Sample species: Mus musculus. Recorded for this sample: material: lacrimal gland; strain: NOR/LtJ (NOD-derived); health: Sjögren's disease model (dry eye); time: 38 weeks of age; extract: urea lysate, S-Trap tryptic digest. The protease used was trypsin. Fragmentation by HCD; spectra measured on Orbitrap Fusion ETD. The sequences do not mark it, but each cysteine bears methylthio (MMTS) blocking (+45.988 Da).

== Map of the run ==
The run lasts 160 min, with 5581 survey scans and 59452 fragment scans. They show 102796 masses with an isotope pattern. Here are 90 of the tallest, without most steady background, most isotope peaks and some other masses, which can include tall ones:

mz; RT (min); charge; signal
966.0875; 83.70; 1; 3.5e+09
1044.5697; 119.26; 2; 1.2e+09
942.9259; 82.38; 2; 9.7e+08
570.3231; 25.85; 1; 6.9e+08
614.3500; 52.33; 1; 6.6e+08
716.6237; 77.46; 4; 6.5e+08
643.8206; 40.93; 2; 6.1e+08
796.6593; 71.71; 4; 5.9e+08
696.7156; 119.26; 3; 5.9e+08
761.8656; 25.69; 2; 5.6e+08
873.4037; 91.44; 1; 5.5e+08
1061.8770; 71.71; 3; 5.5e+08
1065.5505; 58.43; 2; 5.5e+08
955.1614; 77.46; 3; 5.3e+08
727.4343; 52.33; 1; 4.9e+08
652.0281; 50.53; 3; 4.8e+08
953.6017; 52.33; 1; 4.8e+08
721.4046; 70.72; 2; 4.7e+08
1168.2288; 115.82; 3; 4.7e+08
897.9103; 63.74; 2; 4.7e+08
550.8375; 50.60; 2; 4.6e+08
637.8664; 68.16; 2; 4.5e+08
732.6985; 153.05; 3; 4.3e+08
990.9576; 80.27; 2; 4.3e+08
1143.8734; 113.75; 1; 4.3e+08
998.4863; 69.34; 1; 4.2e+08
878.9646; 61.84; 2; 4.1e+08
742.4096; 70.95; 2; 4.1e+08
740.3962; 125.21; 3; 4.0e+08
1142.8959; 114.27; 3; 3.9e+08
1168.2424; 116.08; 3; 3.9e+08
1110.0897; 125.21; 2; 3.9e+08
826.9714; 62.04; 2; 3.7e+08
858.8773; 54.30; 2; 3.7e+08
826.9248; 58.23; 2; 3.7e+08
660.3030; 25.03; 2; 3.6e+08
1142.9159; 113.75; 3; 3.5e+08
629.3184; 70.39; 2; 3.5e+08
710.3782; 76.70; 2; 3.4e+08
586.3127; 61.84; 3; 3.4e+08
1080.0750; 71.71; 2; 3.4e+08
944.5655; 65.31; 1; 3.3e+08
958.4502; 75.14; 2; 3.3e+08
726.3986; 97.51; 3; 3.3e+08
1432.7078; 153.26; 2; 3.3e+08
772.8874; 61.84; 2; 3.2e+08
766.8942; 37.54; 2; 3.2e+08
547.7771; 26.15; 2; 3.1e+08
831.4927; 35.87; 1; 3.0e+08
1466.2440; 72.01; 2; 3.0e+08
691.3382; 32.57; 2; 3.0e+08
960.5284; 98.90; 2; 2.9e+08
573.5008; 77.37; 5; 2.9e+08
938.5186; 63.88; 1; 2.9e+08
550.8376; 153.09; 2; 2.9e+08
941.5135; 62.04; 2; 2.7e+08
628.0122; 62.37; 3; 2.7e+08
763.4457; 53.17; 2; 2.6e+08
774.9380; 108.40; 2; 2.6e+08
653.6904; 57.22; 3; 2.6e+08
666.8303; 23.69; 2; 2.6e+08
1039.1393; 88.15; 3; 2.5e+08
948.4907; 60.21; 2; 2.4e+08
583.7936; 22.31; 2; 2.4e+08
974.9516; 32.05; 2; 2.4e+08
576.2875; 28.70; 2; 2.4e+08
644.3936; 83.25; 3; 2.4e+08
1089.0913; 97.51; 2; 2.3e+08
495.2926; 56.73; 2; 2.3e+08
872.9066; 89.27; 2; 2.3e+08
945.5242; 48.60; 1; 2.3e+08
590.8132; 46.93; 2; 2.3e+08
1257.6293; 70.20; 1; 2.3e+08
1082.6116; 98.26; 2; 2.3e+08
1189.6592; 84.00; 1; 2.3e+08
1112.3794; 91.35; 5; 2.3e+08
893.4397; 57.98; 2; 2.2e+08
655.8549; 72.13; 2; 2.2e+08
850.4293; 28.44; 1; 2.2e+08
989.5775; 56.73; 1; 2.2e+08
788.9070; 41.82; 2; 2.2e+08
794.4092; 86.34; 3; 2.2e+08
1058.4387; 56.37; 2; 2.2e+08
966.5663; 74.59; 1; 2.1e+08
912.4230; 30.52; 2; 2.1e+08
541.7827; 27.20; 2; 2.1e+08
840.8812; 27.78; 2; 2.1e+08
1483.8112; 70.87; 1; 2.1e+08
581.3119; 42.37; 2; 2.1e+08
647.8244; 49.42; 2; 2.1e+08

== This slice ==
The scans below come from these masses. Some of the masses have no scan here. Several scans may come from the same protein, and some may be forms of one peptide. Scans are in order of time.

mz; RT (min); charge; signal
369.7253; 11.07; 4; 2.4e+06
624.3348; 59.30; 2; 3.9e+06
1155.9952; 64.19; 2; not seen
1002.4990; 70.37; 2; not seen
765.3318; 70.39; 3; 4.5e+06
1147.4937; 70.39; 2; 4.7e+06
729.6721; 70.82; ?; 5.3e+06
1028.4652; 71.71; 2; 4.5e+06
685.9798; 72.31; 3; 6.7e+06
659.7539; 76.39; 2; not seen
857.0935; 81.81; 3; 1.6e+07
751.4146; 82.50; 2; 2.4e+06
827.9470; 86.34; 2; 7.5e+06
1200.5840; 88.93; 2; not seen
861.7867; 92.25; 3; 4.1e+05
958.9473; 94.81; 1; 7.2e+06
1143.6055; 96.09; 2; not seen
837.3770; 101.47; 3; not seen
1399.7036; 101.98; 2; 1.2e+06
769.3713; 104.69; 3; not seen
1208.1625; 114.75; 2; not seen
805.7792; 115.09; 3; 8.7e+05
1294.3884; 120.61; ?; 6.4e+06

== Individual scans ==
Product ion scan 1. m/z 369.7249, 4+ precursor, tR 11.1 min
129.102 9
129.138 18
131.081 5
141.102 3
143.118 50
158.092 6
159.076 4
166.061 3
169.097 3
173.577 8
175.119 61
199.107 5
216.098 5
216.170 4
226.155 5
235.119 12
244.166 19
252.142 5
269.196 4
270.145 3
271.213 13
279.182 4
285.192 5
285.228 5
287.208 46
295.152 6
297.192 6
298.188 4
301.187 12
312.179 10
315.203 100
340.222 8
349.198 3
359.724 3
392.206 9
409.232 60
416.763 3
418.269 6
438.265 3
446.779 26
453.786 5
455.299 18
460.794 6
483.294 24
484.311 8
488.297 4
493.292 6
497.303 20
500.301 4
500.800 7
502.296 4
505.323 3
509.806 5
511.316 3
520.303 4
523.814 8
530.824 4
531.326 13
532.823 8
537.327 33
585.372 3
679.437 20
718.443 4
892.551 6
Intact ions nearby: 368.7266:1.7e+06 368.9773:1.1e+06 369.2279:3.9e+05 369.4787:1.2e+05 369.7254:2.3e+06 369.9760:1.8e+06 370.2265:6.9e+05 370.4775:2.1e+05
Putative IDs:
1. QRALPLVPAAAAAAR [40%]
2. another sequence or form [60%]
Source protein: Uncharacterized protein (Fndc10, Q8BX63), if the peptide is right
Labelled peaks: 175.12 (y1), 679.44 (b6), 340.22 (b6(2+)), 500.80 (b10-17(2+)), 158.09 (y1-17), 500.30 (b10-18(2+))

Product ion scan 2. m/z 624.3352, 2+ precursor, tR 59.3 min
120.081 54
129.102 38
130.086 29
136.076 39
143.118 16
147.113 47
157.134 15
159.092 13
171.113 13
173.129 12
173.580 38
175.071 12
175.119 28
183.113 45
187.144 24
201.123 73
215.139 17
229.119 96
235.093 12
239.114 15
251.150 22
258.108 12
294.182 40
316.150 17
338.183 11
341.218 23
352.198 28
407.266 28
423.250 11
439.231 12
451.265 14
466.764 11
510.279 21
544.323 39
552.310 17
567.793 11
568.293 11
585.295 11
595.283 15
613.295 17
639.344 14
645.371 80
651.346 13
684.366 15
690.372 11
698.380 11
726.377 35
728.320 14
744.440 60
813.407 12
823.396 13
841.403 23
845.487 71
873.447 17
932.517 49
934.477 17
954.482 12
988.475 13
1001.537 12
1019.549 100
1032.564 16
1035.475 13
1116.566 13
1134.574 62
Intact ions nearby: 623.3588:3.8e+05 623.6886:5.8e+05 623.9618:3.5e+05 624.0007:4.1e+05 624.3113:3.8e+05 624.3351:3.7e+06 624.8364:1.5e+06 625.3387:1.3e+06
Putative IDs:
1. LDSSTVTHLFK [99%]
Source protein: Proteasome subunit alpha type-6 (Psma6, Q9QUM9)
Labelled peaks: 1019.55 (y9), 229.12 (b2), 645.37 (y5), 201.12 (a2), 845.49 (y7), 1134.57 (y10), 744.44 (y6), 120.08 (F immonium), 932.52 (y8), 147.11 (y1), 294.18 (y2), 544.32 (y4), 129.10 (y1-18), 130.09 (y1-17), 352.20 (internal THL), 407.27 (y3), 841.40 (b8), 251.15 (internal HL), 510.28 (y9(2+)), 316.15 (b3), 239.11 (internal TH), 451.27 (internal VTHL), 823.40 (b8-18), 1116.57 (y10-18), 175.07 (internal SS), 439.23 (internal TVTH), 813.41 (a8), 954.48 (b9), 1001.54 (y9-18), 423.25 (y7(2+)), 338.18 (internal VTH), 466.76 (y8(2+)), 567.79 (y10(2+)), 568.29 (y10(2+) 13C)

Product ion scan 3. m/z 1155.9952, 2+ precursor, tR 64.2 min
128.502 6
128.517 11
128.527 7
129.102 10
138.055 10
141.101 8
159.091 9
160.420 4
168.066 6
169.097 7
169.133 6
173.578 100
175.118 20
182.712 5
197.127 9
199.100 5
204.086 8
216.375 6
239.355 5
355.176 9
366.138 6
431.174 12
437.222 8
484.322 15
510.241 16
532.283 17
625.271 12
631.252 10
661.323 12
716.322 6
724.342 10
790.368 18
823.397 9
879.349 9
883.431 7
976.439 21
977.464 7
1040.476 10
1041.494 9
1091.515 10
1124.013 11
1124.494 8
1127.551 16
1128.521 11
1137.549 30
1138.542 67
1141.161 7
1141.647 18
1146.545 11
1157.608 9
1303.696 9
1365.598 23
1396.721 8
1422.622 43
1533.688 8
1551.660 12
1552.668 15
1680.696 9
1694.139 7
Putative IDs:
1. APWM[Oxidation]EQEGPEYWEEQTQR via the M+1 peak [98%]
Source protein: H-2 class I histocompatibility antigen, K-D alpha chain (H2-K1, P01902)
Labelled peaks: 1422.62 (y11), 1365.60 (y10), 976.44 (y7), 175.12 (y1), 790.37 (y6), 532.28 (y4), 1552.67 (y12 13C), 431.17 (internal PWM[Oxidation]), 1551.66 (y12), 661.32 (y5), 631.25 (b5), 355.18 (b3), 159.09 (W immonium), 141.10 (a2), 169.10 (b2)

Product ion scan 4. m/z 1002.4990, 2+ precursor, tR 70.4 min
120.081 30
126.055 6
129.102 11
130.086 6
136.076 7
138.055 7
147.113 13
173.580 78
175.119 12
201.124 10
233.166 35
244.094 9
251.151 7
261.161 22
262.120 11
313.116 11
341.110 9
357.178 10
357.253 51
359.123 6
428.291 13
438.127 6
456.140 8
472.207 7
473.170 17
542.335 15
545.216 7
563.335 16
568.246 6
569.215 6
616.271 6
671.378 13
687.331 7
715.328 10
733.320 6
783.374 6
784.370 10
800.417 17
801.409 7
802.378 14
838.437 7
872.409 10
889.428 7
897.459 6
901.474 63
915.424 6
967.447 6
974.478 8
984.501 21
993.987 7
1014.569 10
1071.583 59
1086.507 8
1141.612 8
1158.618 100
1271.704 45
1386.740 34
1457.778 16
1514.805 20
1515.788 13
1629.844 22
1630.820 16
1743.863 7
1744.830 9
Putative IDs:
1. IFNN[Deamidated]GADLSGITEENAPLK [75%]
2. IFN[Deamidated]NGADLSGITEENAPLK [20%]
These differ only in where the modification sits.
Source protein: Alpha-1-antitrypsin 1-2 (Serpina1b, P22599) (or a close relative)
Labelled peaks (top candidate): 1158.62 (y11), 901.47 (y8), 1071.58 (y10), 357.25 (y3), 1271.70 (y12), 233.17 (a2), 1386.74 (y13), 120.08 (F immonium), 1629.84 (y16), 261.16 (b2), 1514.81 (y15), 800.42 (y7), 1457.78 (y14), 542.34 (y5), 671.38 (y6), 428.29 (y4), 147.11 (y1), 262.12 (internal FN), 129.10 (y1-18), 1014.57 (y9), 201.12 (internal LS), 357.18 (internal GADL), 1744.83 (b17), 244.09 (internal EN), 1086.51 (b11-17), 993.99 (prec-17(2+)), 1743.86 (y17), 359.12 (internal N[Deamidated]GAD), 130.09 (y1-17), 733.32 (b7), 915.42 (b9-18)

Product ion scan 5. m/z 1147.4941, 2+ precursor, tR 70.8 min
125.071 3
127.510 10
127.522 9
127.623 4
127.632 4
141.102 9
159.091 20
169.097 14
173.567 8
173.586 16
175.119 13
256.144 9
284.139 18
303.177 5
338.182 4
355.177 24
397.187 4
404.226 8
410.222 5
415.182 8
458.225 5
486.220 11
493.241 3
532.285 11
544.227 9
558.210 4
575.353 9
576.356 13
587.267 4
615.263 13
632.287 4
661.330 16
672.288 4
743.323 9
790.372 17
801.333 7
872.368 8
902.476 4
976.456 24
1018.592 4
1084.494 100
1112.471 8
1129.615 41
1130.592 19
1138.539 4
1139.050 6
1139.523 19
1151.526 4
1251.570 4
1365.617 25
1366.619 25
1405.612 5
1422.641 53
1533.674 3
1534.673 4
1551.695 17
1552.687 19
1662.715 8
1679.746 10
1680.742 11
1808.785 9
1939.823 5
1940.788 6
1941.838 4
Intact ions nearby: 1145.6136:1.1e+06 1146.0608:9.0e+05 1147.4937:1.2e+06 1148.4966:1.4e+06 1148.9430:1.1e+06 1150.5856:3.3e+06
Putative IDs:
1. APWMEQEGPEYWEEQTQR [99%]
Source protein: H-2 class I histocompatibility antigen, K-D alpha chain (H2-K1, P01902)
Labelled peaks: 1422.64 (y11), 1366.62 (y10 13C), 1365.62 (y10), 355.18 (b3), 976.46 (y7), 159.09 (W immonium), 1139.52 (y8), 1552.69 (y12 13C), 284.14 (internal PW), 790.37 (y6), 1551.70 (y12), 661.33 (y5), 169.10 (b2), 615.26 (b5), 175.12 (y1), 1680.74 (y13 13C), 486.22 (b4), 532.29 (y4), 1679.75 (y13), 1808.79 (y14), 141.10 (a2), 256.14 (internal PW-28), 743.32 (b6), 544.23 (internal PWME), 872.37 (b7), 415.18 (internal PWM), 1662.72 (y13-17), 404.23 (y3), 801.33 (internal PWMEQE), 458.23 (a4), 1405.61 (y11-17), 1939.82 (y15), 303.18 (y2), 672.29 (internal PWMEQ), 1534.67 (y12-17), 587.27 (a5), 1533.67 (y12-18)

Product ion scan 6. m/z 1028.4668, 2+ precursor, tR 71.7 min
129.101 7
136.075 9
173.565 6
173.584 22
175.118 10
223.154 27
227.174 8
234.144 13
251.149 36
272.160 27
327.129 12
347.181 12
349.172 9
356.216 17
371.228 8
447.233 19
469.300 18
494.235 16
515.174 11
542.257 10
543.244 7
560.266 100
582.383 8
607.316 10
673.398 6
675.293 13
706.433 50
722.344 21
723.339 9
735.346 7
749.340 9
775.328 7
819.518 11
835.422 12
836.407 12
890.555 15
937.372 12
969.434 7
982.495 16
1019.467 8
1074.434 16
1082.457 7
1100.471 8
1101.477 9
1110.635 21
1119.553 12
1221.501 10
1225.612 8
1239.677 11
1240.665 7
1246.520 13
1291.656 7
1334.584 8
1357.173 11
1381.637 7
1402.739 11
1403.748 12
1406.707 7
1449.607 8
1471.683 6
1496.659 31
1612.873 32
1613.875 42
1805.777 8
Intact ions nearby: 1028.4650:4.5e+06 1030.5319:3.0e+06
Putative IDs:
1. HLNEIDLFHCIDPNDSK [99%]
Source protein: Prostaglandin E synthase 3 (Ptges3, Q9R0Q7)
Labelled peaks: 560.27 (y5), 251.15 (b2), 1496.66 (b12), 223.15 (a2), 722.34 (b6), 494.24 (b4), 1074.43 (y9), 982.50 (b8), 675.29 (y6), 234.14 (y2), 327.13 (internal DPN), 835.42 (b7), 1119.55 (b9), 347.18 (b3-18), 937.37 (y8), 515.17 (internal HCID), 542.26 (y5-18), 1221.50 (y10), 607.32 (b5), 349.17 (y3), 1019.47 (prec-18(2+)), 1449.61 (y12), 1805.78 (y15), 1334.58 (y11), 129.10 (y1-18), 543.24 (y5-17), 1381.64 (b11)

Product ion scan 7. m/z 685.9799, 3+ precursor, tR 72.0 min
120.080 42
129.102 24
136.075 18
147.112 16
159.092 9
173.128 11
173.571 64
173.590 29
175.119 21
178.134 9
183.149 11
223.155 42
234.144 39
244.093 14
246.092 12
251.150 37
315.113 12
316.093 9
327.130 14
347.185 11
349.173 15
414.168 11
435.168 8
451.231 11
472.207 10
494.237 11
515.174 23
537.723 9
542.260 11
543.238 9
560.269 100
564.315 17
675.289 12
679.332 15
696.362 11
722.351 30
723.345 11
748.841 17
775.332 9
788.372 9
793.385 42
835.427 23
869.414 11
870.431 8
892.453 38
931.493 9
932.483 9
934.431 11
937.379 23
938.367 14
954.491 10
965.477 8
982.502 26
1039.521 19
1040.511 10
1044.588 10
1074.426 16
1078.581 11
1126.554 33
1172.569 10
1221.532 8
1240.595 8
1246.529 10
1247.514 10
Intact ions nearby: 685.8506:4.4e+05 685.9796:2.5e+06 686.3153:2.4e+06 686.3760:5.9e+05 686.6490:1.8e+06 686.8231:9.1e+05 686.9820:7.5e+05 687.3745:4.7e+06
The same neutral mass as scan 6, in a different charge state and at about the same time. Recurring here: scan 6's b7, b8, y2, y3, y5, y6, y8 and y9.
Putative IDs:
1. HLNEIDLFHCIDPNDSK [99%]
Source protein: Prostaglandin E synthase 3 (Ptges3, Q9R0Q7)
Labelled peaks: 560.27 (y5), 223.16 (a2), 120.08 (F immonium), 234.14 (y2), 251.15 (b2), 722.35 (b6), 982.50 (b8), 129.10 (y1-18), 515.17 (internal HCID), 937.38 (y8), 835.43 (b7), 748.84 (b12(2+)), 147.11 (y1), 1074.43 (y9), 349.17 (y3), 244.09 (internal NE), 327.13 (internal DPN), 675.29 (y6), 494.24 (b4), 347.19 (b3-18), 542.26 (y5-18), 472.21 (internal NEID), 788.37 (y7), 543.24 (y5-17), 537.72 (y9(2+)), 965.48 (b8-17)

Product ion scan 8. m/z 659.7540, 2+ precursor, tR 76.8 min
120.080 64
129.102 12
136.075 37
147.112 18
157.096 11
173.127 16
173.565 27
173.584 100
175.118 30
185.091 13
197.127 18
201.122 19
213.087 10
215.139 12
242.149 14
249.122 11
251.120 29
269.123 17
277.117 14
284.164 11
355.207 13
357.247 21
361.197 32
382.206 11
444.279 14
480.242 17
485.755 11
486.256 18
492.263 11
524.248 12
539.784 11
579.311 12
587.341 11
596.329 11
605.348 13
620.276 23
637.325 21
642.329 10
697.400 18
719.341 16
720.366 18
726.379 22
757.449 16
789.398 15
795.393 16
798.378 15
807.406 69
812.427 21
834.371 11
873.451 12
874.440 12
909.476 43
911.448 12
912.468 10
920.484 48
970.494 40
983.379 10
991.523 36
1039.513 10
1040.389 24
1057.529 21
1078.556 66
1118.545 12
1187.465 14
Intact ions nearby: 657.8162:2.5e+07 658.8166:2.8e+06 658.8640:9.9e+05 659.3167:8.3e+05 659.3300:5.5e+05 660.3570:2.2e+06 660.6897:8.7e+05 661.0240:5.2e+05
Putative IDs:
1. MFGCDVGSDWR [99%]
Source protein: H-2 class I histocompatibility antigen, K-D alpha chain (H2-K1, P01902)
Labelled peaks: 120.08 (F immonium), 361.20 (y2), 175.12 (y1), 251.12 (a2), 1040.39 (y9), 620.28 (y5), 719.34 (y6), 1187.47 (y10), 834.37 (y7), 983.38 (y8)

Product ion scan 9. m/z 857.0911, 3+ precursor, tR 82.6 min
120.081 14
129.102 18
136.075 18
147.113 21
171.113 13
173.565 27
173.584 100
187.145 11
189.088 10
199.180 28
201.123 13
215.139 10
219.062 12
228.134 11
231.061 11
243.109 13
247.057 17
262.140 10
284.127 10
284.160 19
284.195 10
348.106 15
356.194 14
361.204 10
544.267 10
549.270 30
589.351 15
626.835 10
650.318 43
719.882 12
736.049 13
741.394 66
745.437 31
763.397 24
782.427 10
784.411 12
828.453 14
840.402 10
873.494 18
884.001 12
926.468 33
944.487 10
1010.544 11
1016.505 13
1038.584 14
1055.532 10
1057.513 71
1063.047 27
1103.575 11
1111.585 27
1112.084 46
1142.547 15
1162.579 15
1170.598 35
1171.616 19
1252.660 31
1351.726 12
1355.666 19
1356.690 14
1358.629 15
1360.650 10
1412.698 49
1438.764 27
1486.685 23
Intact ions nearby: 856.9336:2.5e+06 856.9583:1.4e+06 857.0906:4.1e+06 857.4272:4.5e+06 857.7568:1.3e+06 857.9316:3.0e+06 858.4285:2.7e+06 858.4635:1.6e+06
Putative IDs:
1. CPTPPMMTLISVGGQHQGVFGLPR [90%]
Source protein: Palmitoyl-protein thioesterase 1 (Ppt1, O88531)
Labelled peaks: 741.39 (y21(3+)), 1112.08 (y21(2+) 13C), 745.44 (y7), 1252.66 (y12), 1438.76 (y14), 1111.59 (y21(2+)), 1063.05 (y20(2+)), 873.49 (y8), 247.06 (b2), 589.35 (y5), 348.11 (b3), 120.08 (F immonium), 243.11 (internal GGQ), 1351.73 (y13), 219.06 (a2), 719.88 (y14(2+)), 1010.54 (y9), 626.84 (y12(2+))

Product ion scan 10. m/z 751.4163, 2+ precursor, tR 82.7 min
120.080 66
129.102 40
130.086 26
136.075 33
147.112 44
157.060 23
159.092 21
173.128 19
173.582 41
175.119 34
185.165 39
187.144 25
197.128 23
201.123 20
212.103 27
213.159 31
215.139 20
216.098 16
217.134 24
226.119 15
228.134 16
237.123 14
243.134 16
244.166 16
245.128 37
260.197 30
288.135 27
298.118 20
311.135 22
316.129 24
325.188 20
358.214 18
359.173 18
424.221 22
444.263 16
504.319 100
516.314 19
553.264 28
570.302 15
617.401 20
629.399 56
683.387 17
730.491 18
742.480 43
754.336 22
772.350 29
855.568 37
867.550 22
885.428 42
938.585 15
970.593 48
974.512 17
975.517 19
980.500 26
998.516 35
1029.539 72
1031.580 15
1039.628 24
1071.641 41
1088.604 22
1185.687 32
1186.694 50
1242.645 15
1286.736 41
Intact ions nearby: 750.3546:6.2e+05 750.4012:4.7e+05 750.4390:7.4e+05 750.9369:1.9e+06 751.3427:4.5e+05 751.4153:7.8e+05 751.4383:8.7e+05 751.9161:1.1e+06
Putative IDs:
1. EWFTAHIIPFLK [99%]
Source protein: Palmitoyl-protein thioesterase 1 (Ppt1, O88531)
Labelled peaks: 504.32 (y4), 120.08 (F immonium), 1186.69 (y10), 147.11 (y1), 885.43 (b7), 129.10 (y1-18), 998.52 (b8), 260.20 (y2), 772.35 (b6), 288.14 (a2), 980.50 (b8-18), 130.09 (y1-17), 316.13 (b2), 1039.63 (y9), 754.34 (b6-18), 867.55 (y7), 159.09 (W immonium), 298.12 (b2-18), 617.40 (y5), 730.49 (y6), 358.21 (internal IPF), 1242.65 (b10), 938.59 (y8)
Apparently also in the isolation window: LTTNTDLILEVLR/2 at m/z 750.94, with 175.12 (y1), 215.14 (b2), 516.31 (y4), 629.40 (y5), 742.48 (y6), 855.57 (y7), 970.59 (y8), 1071.64 (y9), 1185.69 (y10), 1286.74 (y11)

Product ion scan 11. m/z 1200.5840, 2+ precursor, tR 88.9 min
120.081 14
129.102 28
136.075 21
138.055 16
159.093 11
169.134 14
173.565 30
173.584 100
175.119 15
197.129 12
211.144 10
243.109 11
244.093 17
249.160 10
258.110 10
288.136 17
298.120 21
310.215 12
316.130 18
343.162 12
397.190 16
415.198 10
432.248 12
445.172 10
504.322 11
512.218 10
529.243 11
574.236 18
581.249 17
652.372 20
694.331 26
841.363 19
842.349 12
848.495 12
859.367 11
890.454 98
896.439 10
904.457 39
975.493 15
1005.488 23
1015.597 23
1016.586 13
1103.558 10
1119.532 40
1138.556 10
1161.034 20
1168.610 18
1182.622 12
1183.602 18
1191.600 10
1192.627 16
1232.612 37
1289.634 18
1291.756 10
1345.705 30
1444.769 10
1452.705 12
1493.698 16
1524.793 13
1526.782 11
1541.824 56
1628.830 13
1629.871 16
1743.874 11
Putative IDs:
1. EWVDQNSPVLLNDPVLCDVAK [99%]
Source protein: Aldo-keto reductase family 1 member C13 (Akr1c13, Q8VC28)
Labelled peaks: 890.45 (y8), 1541.82 (y14), 1119.53 (y10), 1232.61 (y11), 1345.71 (y12), 129.10 (y1-18), 694.33 (y6), 1005.49 (y9), 298.12 (b2-18), 652.37 (internal PVLLND), 841.36 (b7-18), 316.13 (b2), 581.25 (y5), 244.09 (internal DQ), 288.14 (a2), 1493.70 (b13-17), 397.19 (b3-18), 169.13 (internal PV-28), 1628.83 (y15), 1524.79 (y14-17), 197.13 (internal PV), 343.16 (internal VDQ), 842.35 (b7-17), 432.25 (y4), 310.22 (internal PVL), 243.11 (internal QN), 859.37 (b7), 159.09 (W immonium), 529.24 (internal WVDQ), 1444.77 (y13), 415.20 (b3), 1191.60 (prec-18(2+)), 445.17 (internal DQNS), 512.22 (b4-18)

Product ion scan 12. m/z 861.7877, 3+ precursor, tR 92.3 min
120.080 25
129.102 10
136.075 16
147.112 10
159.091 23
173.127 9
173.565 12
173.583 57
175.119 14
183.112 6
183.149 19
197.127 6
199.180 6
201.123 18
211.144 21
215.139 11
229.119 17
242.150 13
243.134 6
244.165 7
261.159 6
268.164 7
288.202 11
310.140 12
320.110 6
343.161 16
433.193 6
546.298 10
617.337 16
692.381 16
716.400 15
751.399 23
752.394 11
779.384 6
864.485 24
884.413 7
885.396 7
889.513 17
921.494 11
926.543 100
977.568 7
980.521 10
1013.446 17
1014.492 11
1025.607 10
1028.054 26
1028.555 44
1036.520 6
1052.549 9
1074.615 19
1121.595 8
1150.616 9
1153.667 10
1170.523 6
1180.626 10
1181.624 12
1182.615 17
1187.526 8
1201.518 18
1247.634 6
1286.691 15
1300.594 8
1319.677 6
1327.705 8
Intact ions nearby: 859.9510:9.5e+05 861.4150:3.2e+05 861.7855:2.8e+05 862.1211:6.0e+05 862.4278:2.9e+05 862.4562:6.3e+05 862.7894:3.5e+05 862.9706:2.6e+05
Putative IDs:
1. DLNWPGLAVDLAHHLQVSDDVIR [90%]
Source protein: Rab3 GTPase-activating protein non-catalytic subunit (Rab3gap2, Q8BMG7)
Labelled peaks: 1028.56 (y19(2+) 13C), 1028.05 (y19(2+)), 159.09 (W immonium), 201.12 (a2), 229.12 (b2), 343.16 (b3), 175.12 (y1), 1181.62 (y10), 288.20 (y2), 1247.63 (b12-18)
Apparently also in the isolation window: TSIEDQDELSSLLQVPLVAGTVNR/3 at m/z 862.12, with 546.30 (y5), 617.34 (y6), 926.54 (y9), 1025.61 (y10), 1153.67 (y11)

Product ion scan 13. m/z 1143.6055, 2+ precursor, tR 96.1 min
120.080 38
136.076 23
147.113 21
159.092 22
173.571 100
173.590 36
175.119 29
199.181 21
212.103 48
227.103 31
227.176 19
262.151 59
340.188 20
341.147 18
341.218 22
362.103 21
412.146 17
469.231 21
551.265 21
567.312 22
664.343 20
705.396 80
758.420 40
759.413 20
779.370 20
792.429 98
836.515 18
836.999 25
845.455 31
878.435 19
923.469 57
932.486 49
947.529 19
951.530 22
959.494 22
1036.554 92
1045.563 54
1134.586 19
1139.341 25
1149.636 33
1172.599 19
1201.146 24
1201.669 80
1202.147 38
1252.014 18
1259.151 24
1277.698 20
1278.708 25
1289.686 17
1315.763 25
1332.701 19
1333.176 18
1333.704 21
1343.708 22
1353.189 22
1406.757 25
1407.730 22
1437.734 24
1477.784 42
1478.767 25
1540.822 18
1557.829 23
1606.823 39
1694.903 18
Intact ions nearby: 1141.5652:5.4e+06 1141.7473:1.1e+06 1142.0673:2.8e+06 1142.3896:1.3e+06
Putative IDs:
1. LLNPEIEAEQILMSPNSFIK [99%]
Source protein: Nuclear pore membrane glycoprotein 210 (Nup210, Q9QY81)
Labelled peaks: 792.43 (y7), 1036.55 (y9), 705.40 (y6), 923.47 (y8), 1477.78 (y13), 1606.82 (y14), 120.08 (F immonium), 1149.64 (y10), 1406.76 (y12), 1278.71 (y11 13C), 567.31 (b5), 341.22 (b3), 469.23 (internal PEIE), 199.18 (a2), 147.11 (y1), 340.19 (internal PEI), 1277.70 (y11), 227.18 (b2), 341.15 (internal NPE)

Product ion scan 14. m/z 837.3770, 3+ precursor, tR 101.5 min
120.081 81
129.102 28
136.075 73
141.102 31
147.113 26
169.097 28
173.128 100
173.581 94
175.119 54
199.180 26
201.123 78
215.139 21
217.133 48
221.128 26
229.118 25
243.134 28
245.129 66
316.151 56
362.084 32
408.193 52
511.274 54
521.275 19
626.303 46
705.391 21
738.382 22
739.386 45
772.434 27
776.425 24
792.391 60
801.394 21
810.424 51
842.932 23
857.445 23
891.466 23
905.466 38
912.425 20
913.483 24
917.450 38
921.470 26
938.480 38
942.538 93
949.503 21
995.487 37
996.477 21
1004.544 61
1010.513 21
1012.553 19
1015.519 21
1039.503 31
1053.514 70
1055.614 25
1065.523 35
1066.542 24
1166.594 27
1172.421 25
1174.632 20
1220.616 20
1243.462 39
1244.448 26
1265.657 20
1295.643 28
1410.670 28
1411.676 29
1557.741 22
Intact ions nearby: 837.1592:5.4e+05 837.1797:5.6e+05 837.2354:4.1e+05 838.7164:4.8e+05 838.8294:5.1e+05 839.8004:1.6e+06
Putative IDs:
1. CDPAPFYLFDEIDQALDAQHR [99%]
Source protein: Structural maintenance of chromosomes protein 3 (Smc3, Q9CW03)
Labelled peaks: 120.08 (F immonium), 136.08 (Y immonium), 1053.51 (y9), 175.12 (y1), 511.27 (y4), 408.19 (internal PFY), 810.42 (y7), 626.30 (y5), 739.39 (y6), 917.45 (y15(2+)), 938.48 (y8), 362.08 (b3), 1039.50 (y17(2+)), 1411.68 (y12 13C), 1410.67 (y12), 1295.64 (y11), 1166.59 (y10), 921.47 (y8-17), 1557.74 (y13), 521.28 (internal PFYL)

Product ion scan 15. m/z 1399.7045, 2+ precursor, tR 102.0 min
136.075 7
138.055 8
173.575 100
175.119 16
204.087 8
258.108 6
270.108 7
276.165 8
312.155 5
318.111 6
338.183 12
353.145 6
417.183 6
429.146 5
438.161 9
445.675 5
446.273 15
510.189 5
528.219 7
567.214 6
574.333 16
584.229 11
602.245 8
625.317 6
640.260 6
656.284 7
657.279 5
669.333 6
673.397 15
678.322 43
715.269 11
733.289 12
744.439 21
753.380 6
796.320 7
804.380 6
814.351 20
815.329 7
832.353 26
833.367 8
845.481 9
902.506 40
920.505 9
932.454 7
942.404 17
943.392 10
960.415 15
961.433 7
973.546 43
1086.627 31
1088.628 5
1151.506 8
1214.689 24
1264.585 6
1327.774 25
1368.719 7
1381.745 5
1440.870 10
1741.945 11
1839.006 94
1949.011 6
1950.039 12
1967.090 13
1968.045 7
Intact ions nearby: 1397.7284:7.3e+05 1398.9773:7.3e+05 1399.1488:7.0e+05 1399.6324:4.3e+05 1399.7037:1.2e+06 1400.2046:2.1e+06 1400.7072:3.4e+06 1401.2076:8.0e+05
Putative IDs:
1. GTEQGEMVQPGDEILQLAGTAVQGLTR [99%]
Source protein: Pro-interleukin-16 (Il16, O54824)
Labelled peaks: 1839.01 (y18), 973.55 (y10), 902.51 (y9), 1086.63 (y11), 832.35 (b8), 1327.77 (y13), 1214.69 (y12), 744.44 (y7), 814.35 (b8-18), 942.40 (b9-18), 175.12 (y1), 574.33 (y5), 446.27 (y4), 960.42 (b9), 673.40 (y6), 1967.09 (y19), 1950.04 (y19-17), 733.29 (b7), 1741.95 (y17), 715.27 (b7-18), 584.23 (b6-18), 1440.87 (y14), 943.39 (b9-17), 845.48 (y8), 602.25 (b6), 276.17 (y2), 270.11 (b3-18), 815.33 (b8-17), 318.11 (internal GEM), 417.18 (internal GEMV), 625.32 (internal PGDEIL), 258.11 (internal EQ)

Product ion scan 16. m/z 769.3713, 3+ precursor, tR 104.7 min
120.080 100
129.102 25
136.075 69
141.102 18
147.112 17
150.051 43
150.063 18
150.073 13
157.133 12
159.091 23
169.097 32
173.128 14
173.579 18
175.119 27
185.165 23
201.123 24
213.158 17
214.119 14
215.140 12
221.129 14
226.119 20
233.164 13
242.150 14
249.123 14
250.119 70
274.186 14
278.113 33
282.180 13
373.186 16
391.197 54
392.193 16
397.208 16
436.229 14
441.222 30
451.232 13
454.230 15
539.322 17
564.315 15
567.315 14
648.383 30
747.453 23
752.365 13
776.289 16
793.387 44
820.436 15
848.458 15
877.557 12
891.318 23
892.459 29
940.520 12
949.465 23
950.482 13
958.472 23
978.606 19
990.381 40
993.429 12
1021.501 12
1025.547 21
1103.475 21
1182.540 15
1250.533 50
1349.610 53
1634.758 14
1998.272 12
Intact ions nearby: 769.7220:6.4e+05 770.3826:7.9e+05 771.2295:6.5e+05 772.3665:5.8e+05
Putative IDs:
1. NYLPAIN[Deamidated]GIVFLVDCADHER [90%]
Source protein: Small COPII coat GTPase SAR1B (Sar1b, Q9CQC9)
Labelled peaks: 120.08 (F immonium), 250.12 (a2), 136.08 (Y immonium), 391.20 (b3), 1349.61 (y11), 1250.53 (y10), 990.38 (y8), 278.11 (b2), 169.10 (internal PA), 441.22 (y3), 175.12 (y1), 958.47 (y17(2+)), 949.47 (y17-18(2+)), 891.32 (y7), 1103.48 (y9), 141.10 (internal PA-28), 397.21 (internal PAIN[Deamidated]), 776.29 (y6), 373.19 (b3-18), 454.23 (internal PAIN[Deamidated]G), 567.32 (internal PAIN[Deamidated]GI), 1634.76 (y14), 282.18 (internal LPA)

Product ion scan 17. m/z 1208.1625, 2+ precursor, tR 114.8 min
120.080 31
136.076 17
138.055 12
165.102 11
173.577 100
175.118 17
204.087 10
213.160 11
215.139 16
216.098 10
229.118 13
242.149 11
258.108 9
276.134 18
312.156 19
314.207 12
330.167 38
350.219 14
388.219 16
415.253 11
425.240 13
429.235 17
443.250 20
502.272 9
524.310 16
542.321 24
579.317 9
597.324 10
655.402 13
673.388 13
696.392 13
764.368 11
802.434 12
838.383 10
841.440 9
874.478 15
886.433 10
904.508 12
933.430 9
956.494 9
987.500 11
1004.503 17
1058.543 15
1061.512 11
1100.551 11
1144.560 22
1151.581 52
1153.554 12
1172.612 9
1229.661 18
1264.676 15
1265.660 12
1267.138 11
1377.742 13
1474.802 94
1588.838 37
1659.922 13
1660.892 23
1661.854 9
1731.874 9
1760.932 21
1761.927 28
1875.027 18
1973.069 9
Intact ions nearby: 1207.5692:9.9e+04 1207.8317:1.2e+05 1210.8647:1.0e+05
Putative IDs:
1. LDTLVLTANPLIFMAETALSGPK [99%]
Source protein: CD180 antigen (Cd180, Q62192)
Labelled peaks: 1474.80 (y14), 1151.58 (y11), 330.17 (b3), 1588.84 (y15), 120.08 (F immonium), 1761.93 (y17 13C), 542.32 (b5), 1760.93 (y17), 443.25 (b4), 312.16 (b3-18), 429.24 (internal DTLV), 1004.50 (y10), 388.22 (y4), 524.31 (b5-18), 215.14 (internal TL), 1264.68 (y12), 425.24 (b4-18), 1377.74 (y13), 655.40 (b6), 673.39 (y7), 229.12 (b2), 314.21 (internal TLV), 802.43 (y8), 213.16 (internal LV), 415.25 (a4), 1973.07 (y19)

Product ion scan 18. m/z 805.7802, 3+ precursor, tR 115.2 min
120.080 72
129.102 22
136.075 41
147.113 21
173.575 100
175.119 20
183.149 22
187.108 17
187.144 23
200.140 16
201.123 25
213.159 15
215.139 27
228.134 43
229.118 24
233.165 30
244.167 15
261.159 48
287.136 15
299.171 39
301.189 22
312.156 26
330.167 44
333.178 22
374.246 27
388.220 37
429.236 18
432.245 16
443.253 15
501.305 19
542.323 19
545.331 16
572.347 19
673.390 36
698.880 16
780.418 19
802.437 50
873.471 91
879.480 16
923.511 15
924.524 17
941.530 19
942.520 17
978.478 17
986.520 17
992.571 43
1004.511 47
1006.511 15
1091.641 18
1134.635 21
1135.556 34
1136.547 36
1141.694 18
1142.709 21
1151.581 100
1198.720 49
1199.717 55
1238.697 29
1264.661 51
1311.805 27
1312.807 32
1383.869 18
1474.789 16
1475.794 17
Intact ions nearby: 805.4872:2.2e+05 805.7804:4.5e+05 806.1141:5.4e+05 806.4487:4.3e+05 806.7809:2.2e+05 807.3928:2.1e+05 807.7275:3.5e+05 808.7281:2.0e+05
The same neutral mass as scan 17, in a different charge state and at about the same time. Shared peaks include that scan's b5, y4, y7, y8, y10, y11, y12 and y14.
Putative IDs:
1. LDTLVLTANPLIFMAETALSGPK [99%]
Source protein: CD180 antigen (Cd180, Q62192)
Labelled peaks: 1151.58 (y11), 873.47 (y9), 120.08 (F immonium), 1264.66 (y12), 802.44 (y8), 261.16 (internal IF), 1004.51 (y10), 330.17 (b3), 388.22 (y4), 673.39 (y7), 233.17 (internal IF-28), 215.14 (internal TL), 374.25 (internal LIF), 312.16 (b3-18), 201.12 (a2), 229.12 (b2), 187.14 (internal TL-28), 129.10 (y1-18), 301.19 (y3), 147.11 (y1), 1134.64 (b11-17), 542.32 (b5), 572.35 (y6), 501.31 (y5), 941.53 (b9), 429.24 (internal DTLV), 1475.79 (y14 13C), 1474.79 (y14), 287.14 (internal TAN), 923.51 (b9-18), 213.16 (internal LV), 443.25 (b4), 244.17 (y2)

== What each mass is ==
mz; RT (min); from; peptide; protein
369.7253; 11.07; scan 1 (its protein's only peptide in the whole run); QRALPLVPAAAAAAR (only a guess); Fndc10, if the peptide is right (rests on one peptide)
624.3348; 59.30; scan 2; LDSSTVTHLFK; Psma6
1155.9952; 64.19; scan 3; APWM[Oxidation]EQEGPEYWEEQTQR via the M+1 peak; H2-K1
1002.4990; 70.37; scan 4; IFNN[Deamidated]GADLSGITEENAPLK (site uncertain); Serpina1b (or a close relative)
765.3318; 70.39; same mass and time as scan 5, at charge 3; APWMEQEGPEYWEEQTQR; H2-K1
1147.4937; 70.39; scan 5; APWMEQEGPEYWEEQTQR; H2-K1
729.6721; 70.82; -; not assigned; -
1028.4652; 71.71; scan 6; HLNEIDLFHCIDPNDSK; Ptges3
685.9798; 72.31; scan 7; HLNEIDLFHCIDPNDSK; Ptges3
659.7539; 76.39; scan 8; MFGCDVGSDWR; H2-K1
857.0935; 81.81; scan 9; CPTPPMMTLISVGGQHQGVFGLPR; Ppt1
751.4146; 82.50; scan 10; EWFTAHIIPFLK; Ppt1
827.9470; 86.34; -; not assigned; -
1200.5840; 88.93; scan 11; EWVDQNSPVLLNDPVLCDVAK; Akr1c13
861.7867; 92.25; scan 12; DLNWPGLAVDLAHHLQVSDDVIR; Rab3gap2
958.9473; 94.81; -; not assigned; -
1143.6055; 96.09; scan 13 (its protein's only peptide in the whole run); LLNPEIEAEQILMSPNSFIK; Nup210 (rests on one peptide)
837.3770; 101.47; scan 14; CDPAPFYLFDEIDQALDAQHR; Smc3
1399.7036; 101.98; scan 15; GTEQGEMVQPGDEILQLAGTAVQGLTR; Il16
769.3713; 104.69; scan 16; NYLPAIN[Deamidated]GIVFLVDCADHER; Sar1b
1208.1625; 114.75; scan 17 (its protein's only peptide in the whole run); LDTLVLTANPLIFMAETALSGPK; Cd180 (rests on one peptide)
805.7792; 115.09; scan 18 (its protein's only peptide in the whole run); LDTLVLTANPLIFMAETALSGPK; Cd180 (rests on one peptide)
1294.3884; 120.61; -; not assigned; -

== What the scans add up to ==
- Scans 3, 5 and 8: 2 peptides of H-2 class I histocompatibility antigen, K-D alpha chain (H2-K1, P01902). These scans cover residues 70-87 and 119-129 of its 368 residues.
- Scans 9 and 10: 2 peptides of Palmitoyl-protein thioesterase 1 (Ppt1, O88531). These scans cover residues 128-151 and 295-306 of its 306 residues.